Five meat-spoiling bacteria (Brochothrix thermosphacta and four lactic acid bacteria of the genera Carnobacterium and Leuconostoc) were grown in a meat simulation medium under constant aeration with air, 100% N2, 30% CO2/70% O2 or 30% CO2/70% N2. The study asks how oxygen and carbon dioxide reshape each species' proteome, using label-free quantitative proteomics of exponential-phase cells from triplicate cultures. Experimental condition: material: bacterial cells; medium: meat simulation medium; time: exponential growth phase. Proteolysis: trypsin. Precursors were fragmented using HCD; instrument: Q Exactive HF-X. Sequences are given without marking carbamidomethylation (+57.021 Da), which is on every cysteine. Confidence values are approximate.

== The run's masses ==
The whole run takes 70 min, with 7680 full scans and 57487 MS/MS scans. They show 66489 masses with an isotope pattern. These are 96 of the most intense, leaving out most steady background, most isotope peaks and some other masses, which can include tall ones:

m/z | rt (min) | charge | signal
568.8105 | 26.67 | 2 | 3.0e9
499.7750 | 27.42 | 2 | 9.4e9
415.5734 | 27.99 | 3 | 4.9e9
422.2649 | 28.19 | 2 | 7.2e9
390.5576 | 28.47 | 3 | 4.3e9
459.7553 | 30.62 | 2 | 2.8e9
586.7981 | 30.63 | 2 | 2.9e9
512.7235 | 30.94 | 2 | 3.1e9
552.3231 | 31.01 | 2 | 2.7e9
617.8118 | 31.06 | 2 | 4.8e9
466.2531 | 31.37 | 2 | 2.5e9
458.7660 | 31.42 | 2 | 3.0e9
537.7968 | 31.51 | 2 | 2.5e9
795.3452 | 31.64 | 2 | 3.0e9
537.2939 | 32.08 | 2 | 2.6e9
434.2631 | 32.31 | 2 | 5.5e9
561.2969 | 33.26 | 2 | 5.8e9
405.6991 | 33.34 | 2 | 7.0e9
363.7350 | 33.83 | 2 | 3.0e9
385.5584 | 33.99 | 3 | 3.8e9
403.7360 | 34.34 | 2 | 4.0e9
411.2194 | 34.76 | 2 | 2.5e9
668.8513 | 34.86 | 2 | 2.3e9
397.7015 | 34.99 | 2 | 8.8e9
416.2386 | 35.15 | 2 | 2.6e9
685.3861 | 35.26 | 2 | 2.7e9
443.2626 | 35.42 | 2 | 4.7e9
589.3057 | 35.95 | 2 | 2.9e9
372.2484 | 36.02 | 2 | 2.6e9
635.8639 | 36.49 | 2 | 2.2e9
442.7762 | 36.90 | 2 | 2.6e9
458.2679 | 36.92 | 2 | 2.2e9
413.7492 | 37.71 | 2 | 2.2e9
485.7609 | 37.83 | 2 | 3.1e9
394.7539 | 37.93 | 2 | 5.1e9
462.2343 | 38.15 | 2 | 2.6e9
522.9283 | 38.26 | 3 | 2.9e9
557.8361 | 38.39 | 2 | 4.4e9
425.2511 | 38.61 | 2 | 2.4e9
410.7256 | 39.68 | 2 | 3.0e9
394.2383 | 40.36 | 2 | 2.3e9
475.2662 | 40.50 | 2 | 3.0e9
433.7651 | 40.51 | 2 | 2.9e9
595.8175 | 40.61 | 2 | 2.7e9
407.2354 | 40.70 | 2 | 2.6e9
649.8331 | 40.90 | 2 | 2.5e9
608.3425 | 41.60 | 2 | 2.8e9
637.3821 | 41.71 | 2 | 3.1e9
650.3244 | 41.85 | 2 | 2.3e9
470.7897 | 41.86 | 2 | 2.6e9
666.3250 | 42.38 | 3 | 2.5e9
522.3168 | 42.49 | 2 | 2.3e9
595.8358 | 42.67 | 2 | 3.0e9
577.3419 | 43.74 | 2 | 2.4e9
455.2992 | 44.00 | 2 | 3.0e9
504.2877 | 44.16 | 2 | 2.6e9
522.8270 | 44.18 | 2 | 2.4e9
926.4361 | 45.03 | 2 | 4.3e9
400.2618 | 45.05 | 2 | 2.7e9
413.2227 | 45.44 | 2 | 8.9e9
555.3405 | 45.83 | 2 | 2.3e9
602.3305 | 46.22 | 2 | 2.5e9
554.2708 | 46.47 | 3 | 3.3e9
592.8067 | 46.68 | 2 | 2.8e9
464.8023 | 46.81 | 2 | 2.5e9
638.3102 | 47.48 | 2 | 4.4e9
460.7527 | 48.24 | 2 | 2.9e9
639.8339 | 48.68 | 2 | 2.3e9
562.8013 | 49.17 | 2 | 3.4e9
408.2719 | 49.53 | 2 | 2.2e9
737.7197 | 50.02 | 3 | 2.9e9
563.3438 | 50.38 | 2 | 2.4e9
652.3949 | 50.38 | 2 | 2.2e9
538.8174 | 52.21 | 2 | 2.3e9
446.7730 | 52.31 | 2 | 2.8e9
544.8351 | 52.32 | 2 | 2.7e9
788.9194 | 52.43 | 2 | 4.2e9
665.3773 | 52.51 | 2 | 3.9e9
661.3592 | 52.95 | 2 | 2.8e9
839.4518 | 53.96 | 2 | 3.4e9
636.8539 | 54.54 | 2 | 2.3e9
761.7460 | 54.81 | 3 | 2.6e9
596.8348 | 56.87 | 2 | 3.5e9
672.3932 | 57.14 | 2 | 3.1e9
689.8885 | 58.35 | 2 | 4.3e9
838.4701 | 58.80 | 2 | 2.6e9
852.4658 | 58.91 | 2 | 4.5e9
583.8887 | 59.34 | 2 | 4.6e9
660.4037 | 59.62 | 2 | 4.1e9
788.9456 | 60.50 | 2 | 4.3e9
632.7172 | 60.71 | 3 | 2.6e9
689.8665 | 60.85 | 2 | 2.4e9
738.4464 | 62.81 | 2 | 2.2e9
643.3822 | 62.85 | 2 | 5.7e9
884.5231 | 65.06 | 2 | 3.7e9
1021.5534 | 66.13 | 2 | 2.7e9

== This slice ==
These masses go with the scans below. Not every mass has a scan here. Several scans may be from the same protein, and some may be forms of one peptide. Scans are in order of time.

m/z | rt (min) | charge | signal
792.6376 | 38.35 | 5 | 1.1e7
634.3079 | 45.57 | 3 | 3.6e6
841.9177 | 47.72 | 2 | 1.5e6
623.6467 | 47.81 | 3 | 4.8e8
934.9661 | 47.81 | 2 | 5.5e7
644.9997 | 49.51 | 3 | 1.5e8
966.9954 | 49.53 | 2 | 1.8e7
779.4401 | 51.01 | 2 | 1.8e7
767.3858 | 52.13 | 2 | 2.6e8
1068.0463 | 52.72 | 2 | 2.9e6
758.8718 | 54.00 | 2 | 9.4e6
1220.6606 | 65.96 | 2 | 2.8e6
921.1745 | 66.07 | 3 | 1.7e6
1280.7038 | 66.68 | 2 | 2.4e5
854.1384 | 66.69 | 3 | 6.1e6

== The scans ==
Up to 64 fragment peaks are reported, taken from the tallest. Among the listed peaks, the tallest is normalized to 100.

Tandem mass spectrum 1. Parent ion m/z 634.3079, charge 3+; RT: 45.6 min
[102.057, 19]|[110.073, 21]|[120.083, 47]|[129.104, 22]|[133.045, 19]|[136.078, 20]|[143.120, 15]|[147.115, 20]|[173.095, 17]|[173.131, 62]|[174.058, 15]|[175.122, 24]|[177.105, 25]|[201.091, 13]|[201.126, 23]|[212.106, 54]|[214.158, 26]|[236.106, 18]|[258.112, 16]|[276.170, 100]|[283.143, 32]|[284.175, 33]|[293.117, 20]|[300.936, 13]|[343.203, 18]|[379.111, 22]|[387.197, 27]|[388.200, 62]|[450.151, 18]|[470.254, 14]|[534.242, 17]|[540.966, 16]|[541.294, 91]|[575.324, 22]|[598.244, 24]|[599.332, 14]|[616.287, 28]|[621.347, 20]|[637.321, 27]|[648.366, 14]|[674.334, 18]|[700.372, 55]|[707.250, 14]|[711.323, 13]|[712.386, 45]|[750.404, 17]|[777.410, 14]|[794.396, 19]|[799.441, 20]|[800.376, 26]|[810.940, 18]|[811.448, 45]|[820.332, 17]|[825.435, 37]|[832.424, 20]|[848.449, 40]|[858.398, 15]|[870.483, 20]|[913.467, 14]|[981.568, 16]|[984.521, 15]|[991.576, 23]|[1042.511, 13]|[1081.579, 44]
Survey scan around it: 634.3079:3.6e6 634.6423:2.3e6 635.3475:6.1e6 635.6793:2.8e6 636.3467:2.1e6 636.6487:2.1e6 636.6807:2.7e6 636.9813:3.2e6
Peptide: W[Dioxidation]CAAEGLPNAVTLSDHK
Confidence: 0.90
Source protein: Thiol peroxidase (tpx, A0A291KH58)
Peak assignments:
y1 147.115
y2 284.175
y5 599.332
y6 700.372
y7 799.441
y8 870.483
y9 984.521
y10 1081.579
y10++ 541.294
b2 379.111
b3 450.151
b6 707.250
b7 820.332
y1-H2O 129.104
internal AEG 258.112
internal PNA 283.143
E immonium 102.057
H immonium 110.073
C(cam) immonium 133.045

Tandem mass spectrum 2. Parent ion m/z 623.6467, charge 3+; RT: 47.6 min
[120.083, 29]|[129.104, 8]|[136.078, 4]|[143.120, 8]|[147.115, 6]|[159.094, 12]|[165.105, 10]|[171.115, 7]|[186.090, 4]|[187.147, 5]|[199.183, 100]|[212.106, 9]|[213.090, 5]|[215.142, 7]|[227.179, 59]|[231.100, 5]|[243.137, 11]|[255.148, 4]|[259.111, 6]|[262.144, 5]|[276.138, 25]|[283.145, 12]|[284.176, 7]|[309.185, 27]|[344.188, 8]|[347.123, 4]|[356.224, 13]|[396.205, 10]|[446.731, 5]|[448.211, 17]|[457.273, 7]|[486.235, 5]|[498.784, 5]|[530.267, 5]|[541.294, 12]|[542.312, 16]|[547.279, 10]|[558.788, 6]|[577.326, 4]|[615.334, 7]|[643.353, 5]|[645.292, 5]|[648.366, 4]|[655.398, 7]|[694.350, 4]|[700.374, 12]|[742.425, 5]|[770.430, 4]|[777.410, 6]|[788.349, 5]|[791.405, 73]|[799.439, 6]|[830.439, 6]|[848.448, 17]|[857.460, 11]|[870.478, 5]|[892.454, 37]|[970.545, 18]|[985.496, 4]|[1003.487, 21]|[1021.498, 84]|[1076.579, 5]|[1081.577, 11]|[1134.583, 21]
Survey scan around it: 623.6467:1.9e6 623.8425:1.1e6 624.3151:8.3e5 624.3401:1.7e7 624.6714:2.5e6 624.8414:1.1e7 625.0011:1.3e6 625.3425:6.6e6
Compared with scan 1, the neutral mass is about 31.98 Da lighter. Shared peaks include that scan's y1, y2, y6, y7, y8, y10 and y10++. Moved by the same mass: scan 1's b2 to 347.123, b7 to 788.349.
Peptide: WCAAEGLPNAVTLSDHK
Confidence: 0.90
Source protein: Thiol peroxidase (tpx, A0A291KH58)
Peak assignments:
y1 147.115
y2 284.176
y4 486.235
y6 700.374
y7 799.439
y8 870.478
y10 1081.577
y10++ 541.294
b2 347.123
b7 788.349
y1-H2O 129.104
W immonium 159.094
Probable co-eluting peptide: ILETPFVGEDK (2+), giving b2 227.179, y2 262.144, b3 356.224, y4 448.211, b4 457.273, y5 547.279, y6 694.350, y7 791.405, y8 892.454, y9 1021.498, y10 1134.583

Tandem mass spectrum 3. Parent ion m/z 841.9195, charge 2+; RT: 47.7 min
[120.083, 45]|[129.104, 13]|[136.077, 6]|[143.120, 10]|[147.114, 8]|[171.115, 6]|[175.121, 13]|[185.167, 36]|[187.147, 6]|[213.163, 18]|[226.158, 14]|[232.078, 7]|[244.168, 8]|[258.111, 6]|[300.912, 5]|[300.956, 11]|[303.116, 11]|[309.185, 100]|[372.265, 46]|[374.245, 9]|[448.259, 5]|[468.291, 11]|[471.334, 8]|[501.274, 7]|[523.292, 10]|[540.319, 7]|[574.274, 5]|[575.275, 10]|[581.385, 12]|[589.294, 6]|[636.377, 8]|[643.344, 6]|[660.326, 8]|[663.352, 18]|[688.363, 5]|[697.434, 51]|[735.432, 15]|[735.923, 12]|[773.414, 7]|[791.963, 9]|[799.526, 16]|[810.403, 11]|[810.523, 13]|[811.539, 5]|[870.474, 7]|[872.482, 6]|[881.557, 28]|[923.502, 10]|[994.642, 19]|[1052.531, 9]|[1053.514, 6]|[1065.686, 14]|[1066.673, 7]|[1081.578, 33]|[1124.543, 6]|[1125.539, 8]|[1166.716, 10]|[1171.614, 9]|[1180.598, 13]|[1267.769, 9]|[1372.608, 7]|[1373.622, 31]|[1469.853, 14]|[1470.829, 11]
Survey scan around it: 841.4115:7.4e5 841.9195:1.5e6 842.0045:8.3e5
Peptide: CAAEGLPNAVTLSDHK
Confidence: 0.40
Source protein: Thiol peroxidase (tpx, A0A291KH58), if the peptide is right
Peak assignments:
y1 147.114
y8 870.474
y10 1081.578
b2 232.078
b3 303.116
y1-H2O 129.104

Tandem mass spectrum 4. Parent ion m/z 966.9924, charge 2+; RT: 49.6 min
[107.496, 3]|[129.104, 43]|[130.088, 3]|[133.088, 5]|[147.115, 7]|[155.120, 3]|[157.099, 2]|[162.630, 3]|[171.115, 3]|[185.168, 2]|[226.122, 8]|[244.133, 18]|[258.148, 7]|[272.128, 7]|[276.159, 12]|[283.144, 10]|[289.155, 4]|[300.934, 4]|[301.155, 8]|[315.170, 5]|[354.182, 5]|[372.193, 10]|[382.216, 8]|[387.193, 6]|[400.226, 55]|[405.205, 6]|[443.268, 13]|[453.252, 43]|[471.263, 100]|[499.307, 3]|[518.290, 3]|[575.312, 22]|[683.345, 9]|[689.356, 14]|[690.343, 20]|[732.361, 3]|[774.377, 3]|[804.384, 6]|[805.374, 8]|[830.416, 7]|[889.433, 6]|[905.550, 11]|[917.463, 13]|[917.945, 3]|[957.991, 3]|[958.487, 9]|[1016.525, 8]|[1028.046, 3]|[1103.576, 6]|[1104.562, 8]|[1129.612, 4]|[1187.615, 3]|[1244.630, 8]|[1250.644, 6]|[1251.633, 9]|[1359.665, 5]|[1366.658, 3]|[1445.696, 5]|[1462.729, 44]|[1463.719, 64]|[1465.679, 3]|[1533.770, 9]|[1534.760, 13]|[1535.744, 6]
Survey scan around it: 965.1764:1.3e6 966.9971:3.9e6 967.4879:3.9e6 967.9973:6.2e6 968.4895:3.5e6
Peptide: VGDKAPDFSVLDNGLEEK
Confidence: 0.99
Source protein: Thiol peroxidase (tpx, A0A291KH58)
Peak assignments:
y1 147.115
y2 276.159
y3 405.205
y4 518.290
y5 575.312
y6 689.356
y7 804.384
y8 917.463
y10 1103.576
y11 1250.644
y13 1462.729
y14 1533.770
b2 157.099
b3 272.128
b4 400.226
b5 471.263
b7 683.345
b8 830.416
b10 1016.525
b11 1129.612
b12 1244.630
y1-NH3 130.088
y2-H2O 258.148
y3-H2O 387.193
y13-NH3 1445.696
b4-H2O 382.216
b5-H2O 453.252
a2 129.104
a3 244.133
a5 443.268
parent-H2O++ 957.991
parent-NH3++ 958.487
internal GL 171.115
internal GDK 301.155
internal DKA 315.170
internal GDKA 372.193
y14 13C 1534.760

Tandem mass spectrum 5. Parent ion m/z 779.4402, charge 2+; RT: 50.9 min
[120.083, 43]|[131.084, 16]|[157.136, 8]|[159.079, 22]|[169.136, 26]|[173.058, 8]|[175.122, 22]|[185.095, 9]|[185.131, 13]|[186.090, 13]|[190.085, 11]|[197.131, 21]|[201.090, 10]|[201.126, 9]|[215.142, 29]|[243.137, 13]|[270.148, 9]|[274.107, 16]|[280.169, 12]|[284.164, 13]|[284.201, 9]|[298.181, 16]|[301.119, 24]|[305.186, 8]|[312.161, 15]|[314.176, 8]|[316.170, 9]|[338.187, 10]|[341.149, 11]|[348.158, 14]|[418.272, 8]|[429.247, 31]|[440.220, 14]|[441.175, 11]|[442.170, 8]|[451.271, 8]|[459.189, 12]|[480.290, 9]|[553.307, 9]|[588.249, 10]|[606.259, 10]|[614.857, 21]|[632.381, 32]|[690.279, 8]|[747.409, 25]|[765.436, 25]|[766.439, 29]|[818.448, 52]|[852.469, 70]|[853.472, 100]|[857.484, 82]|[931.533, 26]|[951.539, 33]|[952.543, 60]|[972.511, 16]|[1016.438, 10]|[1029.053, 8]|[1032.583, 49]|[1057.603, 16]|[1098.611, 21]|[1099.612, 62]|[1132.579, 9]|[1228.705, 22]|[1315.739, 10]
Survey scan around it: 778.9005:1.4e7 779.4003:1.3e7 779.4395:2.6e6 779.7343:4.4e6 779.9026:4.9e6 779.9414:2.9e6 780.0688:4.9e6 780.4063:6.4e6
Peptide: EISPVTLADGTVVTR
Confidence: 0.99
Source protein: acetyl-CoA C-acetyltransferase (mevB, A0A1D2KQ86)
Peak assignments:
y1 175.122
y6 632.381
y7 747.409
y8 818.448
y9 931.533
y10 1032.583
y12 1228.705
y12++ 614.857
y13 1315.739
b2 243.137
b3-H2O 312.161
a2 215.142
internal ISP-H2O 280.169
internal SPV 284.164
internal ISP 298.181
Probable co-eluting peptide: SADGQFVSGGSILYR (2+), giving b2 159.079, b3 274.107, y2 338.187, y3 451.271, b5 459.189, b6 606.259, y7 765.436, y8 852.469, y9 951.539, y10 1098.611

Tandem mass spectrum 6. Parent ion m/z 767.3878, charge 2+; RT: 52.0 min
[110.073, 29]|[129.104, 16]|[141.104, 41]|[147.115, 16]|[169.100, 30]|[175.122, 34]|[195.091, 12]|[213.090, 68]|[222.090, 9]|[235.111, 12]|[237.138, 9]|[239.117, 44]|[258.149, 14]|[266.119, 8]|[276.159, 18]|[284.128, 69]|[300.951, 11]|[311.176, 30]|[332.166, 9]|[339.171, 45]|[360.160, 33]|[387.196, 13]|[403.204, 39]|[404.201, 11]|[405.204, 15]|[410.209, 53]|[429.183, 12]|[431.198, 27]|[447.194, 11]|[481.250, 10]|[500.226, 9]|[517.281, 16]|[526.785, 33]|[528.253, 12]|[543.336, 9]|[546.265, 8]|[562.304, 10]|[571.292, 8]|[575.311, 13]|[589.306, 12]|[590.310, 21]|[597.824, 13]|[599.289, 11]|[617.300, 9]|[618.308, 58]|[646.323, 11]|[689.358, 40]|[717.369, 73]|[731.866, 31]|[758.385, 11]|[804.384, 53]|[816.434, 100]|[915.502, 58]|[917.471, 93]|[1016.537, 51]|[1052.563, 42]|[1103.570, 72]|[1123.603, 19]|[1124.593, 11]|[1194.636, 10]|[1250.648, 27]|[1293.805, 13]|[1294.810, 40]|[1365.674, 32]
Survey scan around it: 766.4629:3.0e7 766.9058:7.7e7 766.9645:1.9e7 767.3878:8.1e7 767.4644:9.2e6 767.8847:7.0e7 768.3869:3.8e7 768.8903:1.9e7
Compared with scan 4, this peptide measures about 399.21 Da lighter. Shared peaks include that scan's y2, y3, y5, y6, y7, y8, y10 and y11. Shifted by that mass: scan 4's b7 to 284.128 (b3 here), b8 to 431.198 (b4 here).
Peptide: APDFSVLDNGLEEK
Confidence: 0.99
Source protein: Thiol peroxidase (tpx, A0A291KH58)
Peak assignments:
y1 147.115
y2 276.159
y3 405.204
y5 575.311
y6 689.358
y7 804.384
y8 917.471
y9 1016.537
y10 1103.570
y11 1250.648
y12 1365.674
y13++ 731.866
b2 169.100
b3 284.128
b4 431.198
b6 617.300
y1-H2O 129.104
y2-H2O 258.149
y3-H2O 387.196
b3-H2O 266.119
b5-H2O 500.226
b6-H2O 599.289
a2 141.104
a4 403.204
a6 589.306
parent-H2O++ 758.385
internal PDF 360.160
internal PDFS 447.194
internal PDFSV 546.265

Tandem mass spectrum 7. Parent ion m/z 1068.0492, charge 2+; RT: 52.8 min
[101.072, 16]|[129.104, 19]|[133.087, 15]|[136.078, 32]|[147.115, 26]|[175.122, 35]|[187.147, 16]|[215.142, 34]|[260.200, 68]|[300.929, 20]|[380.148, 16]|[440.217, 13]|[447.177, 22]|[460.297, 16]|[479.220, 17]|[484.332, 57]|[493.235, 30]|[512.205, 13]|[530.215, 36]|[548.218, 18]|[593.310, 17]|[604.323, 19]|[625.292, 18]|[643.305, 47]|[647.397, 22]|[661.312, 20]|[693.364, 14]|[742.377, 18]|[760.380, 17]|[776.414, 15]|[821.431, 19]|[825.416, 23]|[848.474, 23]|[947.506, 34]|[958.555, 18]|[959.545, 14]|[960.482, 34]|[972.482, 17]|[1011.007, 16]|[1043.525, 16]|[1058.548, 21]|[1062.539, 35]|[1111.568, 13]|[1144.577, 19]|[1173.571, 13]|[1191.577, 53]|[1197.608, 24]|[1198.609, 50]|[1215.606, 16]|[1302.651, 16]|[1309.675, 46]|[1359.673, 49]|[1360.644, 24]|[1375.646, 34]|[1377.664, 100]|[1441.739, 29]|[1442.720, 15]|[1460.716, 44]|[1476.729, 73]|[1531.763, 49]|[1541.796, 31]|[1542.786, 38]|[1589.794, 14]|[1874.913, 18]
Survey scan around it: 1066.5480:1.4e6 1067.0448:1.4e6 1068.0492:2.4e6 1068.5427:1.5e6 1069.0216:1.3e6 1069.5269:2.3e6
Peptide: AFQTGVATGSATAFSYDIATR
Confidence: 0.90
Source protein: Tagatose-6-phosphate kinase (pfkB, A0A1D2KNP4)
Peak assignments:
y1 175.122
y4 460.297
y7 825.416
y8 972.482
y9 1043.525
y10 1144.577
y11 1215.606
y12 1302.651
y13 1359.673
y14 1460.716
y15 1531.763
b6 604.323
b8 776.414
y11-H2O 1197.608
y11-NH3 1198.609
y12-NH3++ 643.305
y14-H2O 1442.720
internal SYDI 479.220
Q immonium 101.072
Y immonium 136.078
Probable co-eluting peptide: TSEETIVWEDGNEYPVIR (2+), giving b4 447.177, y4 484.332, y5 647.397, b6 661.312, b7 760.380, y8 947.506, y9 1062.539, y10 1191.577, y11 1377.664, y12 1476.729

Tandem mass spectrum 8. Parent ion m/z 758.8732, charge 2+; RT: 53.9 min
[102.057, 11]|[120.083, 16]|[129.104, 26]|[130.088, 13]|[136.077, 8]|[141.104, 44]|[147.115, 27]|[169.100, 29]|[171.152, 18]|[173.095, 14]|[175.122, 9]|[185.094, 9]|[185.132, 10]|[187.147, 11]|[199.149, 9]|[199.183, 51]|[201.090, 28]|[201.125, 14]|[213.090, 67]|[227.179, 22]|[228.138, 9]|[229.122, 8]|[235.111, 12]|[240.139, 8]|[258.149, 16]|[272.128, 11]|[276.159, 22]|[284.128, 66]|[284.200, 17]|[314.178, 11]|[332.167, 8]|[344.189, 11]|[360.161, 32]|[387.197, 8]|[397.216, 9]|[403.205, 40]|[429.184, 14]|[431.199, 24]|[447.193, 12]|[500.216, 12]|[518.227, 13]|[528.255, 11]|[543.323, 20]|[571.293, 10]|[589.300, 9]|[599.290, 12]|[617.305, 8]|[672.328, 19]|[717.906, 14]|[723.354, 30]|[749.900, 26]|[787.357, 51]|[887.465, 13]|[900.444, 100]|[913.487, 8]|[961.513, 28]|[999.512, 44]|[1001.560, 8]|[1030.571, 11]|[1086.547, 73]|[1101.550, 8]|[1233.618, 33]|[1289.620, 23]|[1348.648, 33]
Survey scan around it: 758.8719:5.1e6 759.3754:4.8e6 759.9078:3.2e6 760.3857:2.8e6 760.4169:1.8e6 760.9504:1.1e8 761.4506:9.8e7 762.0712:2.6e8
Relative to scan 6, this peptide measures about 17.03 Da lighter. The peaks in common include that scan's b2, b3, b4, b6, y1 and y2. Moved by the same mass: that scan's y6 to 672.328, y7 to 787.357, y8 to 900.444, y9 to 999.512, y10 to 1086.547.
Peptide: APDFSVLDN[Ammonia-loss]GLEEK
Confidence: 0.70
Source protein: Thiol peroxidase (tpx, A0A291KH58), if the peptide is right
Peak assignments:
y1 147.115
y2 276.159
y6 672.328
y7 787.357
y8 900.444
y9 999.512
y10 1086.547
y11 1233.618
y12 1348.648
y13++ 723.354
b2 169.100
b3 284.128
b4 431.199
b5 518.227
b6 617.305
y1-H2O 129.104
y1-NH3 130.088
y2-H2O 258.149
y3-H2O 387.197
b5-H2O 500.216
b6-H2O 599.290
a2 141.104
a4 403.205
internal PD-CO 185.094
internal LD-CO 201.125
internal PD 213.090
internal LD 229.122
internal FS 235.111
internal PDF 360.161
internal PDFS 447.193
E immonium 102.057
F immonium 120.083

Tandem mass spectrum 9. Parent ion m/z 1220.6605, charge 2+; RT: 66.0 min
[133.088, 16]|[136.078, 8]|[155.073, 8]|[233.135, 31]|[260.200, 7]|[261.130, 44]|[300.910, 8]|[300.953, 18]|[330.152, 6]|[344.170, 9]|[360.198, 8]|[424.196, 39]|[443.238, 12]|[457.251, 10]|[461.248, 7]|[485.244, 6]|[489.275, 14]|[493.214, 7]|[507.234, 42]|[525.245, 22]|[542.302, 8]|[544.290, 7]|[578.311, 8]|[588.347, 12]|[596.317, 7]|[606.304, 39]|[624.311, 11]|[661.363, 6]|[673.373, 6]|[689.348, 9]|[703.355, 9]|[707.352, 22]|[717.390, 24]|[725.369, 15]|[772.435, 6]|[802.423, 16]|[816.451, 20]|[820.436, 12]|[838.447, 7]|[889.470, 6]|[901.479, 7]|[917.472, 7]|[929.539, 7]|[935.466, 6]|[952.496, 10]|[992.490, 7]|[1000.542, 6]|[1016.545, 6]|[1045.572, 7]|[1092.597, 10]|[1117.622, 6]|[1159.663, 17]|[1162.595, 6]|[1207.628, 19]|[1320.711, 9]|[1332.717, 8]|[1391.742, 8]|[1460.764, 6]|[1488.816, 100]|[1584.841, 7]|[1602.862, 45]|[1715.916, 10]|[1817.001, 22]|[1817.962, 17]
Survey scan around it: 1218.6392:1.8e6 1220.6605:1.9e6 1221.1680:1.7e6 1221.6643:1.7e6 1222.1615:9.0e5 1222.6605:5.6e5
Peptide: M[Oxidation]IYTVTLNPAIDYIVEVNDLK
Confidence: 0.99
Source protein: Tagatose-6-phosphate kinase (pfkB, A0A1D2KNP4)
Peak assignments:
y2 260.200
y4 489.275
y5 588.347
y6 717.390
y7 816.451
y8 929.539
y9 1092.597
y10 1207.628
y11 1320.711
y12 1391.742
y13 1488.816
y14 1602.862
y15 1715.916
y16 1817.001
b2 261.130
b3 424.196
b4 525.245
b5 624.311
b6 725.369
b7 838.447
b8 952.496
y14-H2O 1584.841
y18-NH3++ 1000.542
b3-CH4SO 360.198
b4-CH4SO 461.248
b4-H2O 507.234
b5-H2O 606.304
b6-CH4SO 661.363
b6-H2O 707.352
b7-H2O 820.436
b8-NH3 935.466
a2 233.135
a5 596.317
Y immonium 136.078

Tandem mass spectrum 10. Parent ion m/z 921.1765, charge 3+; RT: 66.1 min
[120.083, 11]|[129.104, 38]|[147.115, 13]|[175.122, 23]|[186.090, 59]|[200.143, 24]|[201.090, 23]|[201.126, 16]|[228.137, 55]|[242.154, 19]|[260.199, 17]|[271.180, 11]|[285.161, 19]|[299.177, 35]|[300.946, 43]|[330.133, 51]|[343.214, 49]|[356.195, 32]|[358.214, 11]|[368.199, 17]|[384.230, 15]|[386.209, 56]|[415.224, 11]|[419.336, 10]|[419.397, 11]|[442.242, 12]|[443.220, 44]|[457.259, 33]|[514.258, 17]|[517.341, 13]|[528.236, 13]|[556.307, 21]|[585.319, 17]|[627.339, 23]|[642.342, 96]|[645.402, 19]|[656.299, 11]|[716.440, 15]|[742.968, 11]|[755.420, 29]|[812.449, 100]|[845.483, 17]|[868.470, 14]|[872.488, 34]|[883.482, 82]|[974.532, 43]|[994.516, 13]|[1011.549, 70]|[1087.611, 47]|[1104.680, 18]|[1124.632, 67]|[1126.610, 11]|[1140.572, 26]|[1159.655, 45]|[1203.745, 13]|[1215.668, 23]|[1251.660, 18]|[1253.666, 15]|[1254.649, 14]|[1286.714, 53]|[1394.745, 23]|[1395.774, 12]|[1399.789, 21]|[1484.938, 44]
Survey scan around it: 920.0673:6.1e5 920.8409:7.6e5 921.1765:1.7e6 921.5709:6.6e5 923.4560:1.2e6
Peptide: ANISPESVDQVILGNVLQAGLGQNPAR as its M+1 isotope
Confidence: 0.95
Source protein: acetyl-CoA C-acetyltransferase (mevB, A0A1D2KQ86)
Peak assignments:
y1 175.122
y3 343.214
y4 457.259
y5 585.319
y6 642.342
y7 755.420
y8 812.449
y9 883.482
y9++ 442.242
y10 1011.549
y11 1124.632
b2 186.090
b3 299.177
b4 386.209
b11 1140.572
b12 1253.666
y10-NH3 994.516
b4-H2O 368.199
a3 271.180
a4 358.214
internal NI-CO 200.143
internal IS 201.126
internal NI 228.137
internal LQ 242.154
internal LGN 285.161
internal GLGQ 356.195
internal LGNV 384.230
internal PESVD 528.236
internal PESVDQ 656.299

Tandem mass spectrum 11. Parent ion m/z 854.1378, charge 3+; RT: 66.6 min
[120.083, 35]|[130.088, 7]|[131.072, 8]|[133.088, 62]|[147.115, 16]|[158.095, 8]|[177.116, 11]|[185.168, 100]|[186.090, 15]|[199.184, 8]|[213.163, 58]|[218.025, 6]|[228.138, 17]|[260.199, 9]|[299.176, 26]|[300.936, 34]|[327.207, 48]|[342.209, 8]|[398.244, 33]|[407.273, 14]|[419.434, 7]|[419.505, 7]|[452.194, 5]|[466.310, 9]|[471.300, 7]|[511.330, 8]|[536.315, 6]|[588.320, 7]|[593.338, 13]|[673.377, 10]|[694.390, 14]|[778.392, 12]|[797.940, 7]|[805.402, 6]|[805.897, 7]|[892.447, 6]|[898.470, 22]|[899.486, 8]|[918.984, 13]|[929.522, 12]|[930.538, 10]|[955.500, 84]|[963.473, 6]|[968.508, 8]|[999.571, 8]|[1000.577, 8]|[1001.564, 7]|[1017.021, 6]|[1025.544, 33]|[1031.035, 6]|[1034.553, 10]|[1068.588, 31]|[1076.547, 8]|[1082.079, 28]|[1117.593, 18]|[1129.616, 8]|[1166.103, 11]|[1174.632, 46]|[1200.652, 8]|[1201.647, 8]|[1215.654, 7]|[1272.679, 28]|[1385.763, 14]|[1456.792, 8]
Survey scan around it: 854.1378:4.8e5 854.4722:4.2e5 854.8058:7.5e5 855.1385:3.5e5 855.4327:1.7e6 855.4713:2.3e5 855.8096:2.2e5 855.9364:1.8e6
Peptide: VLNALNVENHALGFLGGFTGEFIK
Confidence: 0.99
Source protein: Tagatose-6-phosphate kinase (pfkB, A0A1D2KNP4)
Peak assignments:
y1 147.115
y2 260.199
y3 407.273
y4 536.315
y5 593.338
y6 694.390
y8 898.470
y9 955.500
y10 1068.588
y11 1215.654
y12 1272.679
y13 1385.763
y14 1456.792
y17++ 918.984
y18++ 968.508
y19++ 1025.544
y20++ 1082.079
y21++ 1117.593
y22++ 1174.632
b2 213.163
b3 327.207
b4 398.244
b5 511.330
b11++ 588.320
b13++ 673.377
y1-NH3 130.088
y19-NH3++ 1017.021
y22-NH3++ 1166.103
a2 185.168
internal NA-CO 158.095
internal NA 186.090
internal LN 228.138
internal LNA 299.176
internal ENHA 452.194
F immonium 120.083

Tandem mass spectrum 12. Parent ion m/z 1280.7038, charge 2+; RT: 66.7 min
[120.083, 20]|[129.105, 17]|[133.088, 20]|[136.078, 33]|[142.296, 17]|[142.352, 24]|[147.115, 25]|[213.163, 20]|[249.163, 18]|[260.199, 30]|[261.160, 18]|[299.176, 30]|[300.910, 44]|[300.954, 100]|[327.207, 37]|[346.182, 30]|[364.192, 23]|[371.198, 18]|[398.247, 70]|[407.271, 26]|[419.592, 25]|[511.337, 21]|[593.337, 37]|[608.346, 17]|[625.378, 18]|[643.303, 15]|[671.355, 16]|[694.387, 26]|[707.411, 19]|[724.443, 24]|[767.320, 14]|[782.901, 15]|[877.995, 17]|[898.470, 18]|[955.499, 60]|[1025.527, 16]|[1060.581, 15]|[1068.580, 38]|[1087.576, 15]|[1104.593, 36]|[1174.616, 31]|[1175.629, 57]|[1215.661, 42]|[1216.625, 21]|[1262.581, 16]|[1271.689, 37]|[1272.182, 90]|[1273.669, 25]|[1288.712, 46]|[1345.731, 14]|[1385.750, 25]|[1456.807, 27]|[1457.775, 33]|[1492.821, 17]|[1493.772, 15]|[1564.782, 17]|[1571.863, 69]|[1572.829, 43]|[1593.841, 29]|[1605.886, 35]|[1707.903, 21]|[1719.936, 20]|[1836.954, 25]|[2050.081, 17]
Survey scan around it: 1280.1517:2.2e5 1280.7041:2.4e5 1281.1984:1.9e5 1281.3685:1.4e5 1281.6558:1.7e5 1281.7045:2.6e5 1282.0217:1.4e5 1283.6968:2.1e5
The same neutral mass as scan 11, in a different charge state and at about the same time. Recurring here: scan 11's y8, y9, y10, y11, y13, y14, y19++ and y22++.
Peptide: VLNALNVENHALGFLGGFTGEFIK
Confidence: 0.99
Source protein: Tagatose-6-phosphate kinase (pfkB, A0A1D2KNP4)
Peak assignments:
y1 147.115
y2 260.199
y3 407.271
y5 593.337
y6 694.387
y8 898.470
y9 955.499
y10 1068.580
y11 1215.661
y13 1385.750
y14 1456.807
y15 1593.841
y16 1707.903
y17 1836.954
y19 2050.081
y19++ 1025.527
y22++ 1174.616
b2 213.163
b3 327.207
b4 398.247
b5 511.337
b6 625.378
b7 724.443
b10 1104.593
b11 1175.629
b12 1288.712
b13 1345.731
b14 1492.821
b15 1605.886
b17 1719.936
y1-H2O 129.105
b6-NH3 608.346
b7-NH3 707.411
b10-NH3 1087.576
parent-H2O++ 1271.689
parent-NH3++ 1272.182
internal FL 261.160
internal LNA 299.176
F immonium 120.083

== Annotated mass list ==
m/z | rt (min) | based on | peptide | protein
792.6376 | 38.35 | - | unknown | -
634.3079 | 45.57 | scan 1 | W[Dioxidation]CAAEGLPNAVTLSDHK | tpx
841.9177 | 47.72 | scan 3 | CAAEGLPNAVTLSDHK (only a guess) | tpx, if the peptide is right
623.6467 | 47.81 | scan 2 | WCAAEGLPNAVTLSDHK | tpx
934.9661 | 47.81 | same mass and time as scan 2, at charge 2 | WCAAEGLPNAVTLSDHK | tpx
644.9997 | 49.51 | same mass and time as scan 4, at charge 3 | VGDKAPDFSVLDNGLEEK | tpx
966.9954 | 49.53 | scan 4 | VGDKAPDFSVLDNGLEEK | tpx
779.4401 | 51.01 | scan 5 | EISPVTLADGTVVTR | mevB
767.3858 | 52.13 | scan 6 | APDFSVLDNGLEEK | tpx
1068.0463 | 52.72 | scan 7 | AFQTGVATGSATAFSYDIATR | pfkB
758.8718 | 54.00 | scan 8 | APDFSVLDN[Ammonia-loss]GLEEK (uncertain) | tpx, if the peptide is right
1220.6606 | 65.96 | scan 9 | M[Oxidation]IYTVTLNPAIDYIVEVNDLK | pfkB
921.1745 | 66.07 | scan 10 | ANISPESVDQVILGNVLQAGLGQNPAR as its M+1 isotope | mevB
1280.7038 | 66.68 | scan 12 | VLNALNVENHALGFLGGFTGEFIK | pfkB
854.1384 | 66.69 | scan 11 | VLNALNVENHALGFLGGFTGEFIK | pfkB

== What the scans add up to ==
- Scans 1, 2, 4 and 6: 3 peptides of Thiol peroxidase (tpx, A0A291KH58). These scans cover residues 21-38 and 94-110 of its 166 residues. Scans 3 and 8 may belong here too.
- Scans 5 and 10: 2 peptides of acetyl-CoA C-acetyltransferase (mevB, A0A1D2KQ86). These scans cover residues 41-67 and 197-211 of its 388 residues.
- Scans 7, 9, 11 and 12: 3 peptides of Tagatose-6-phosphate kinase (pfkB, A0A1D2KNP4). These scans cover residues 1-21, 45-68 and 268-288 of its 307 residues.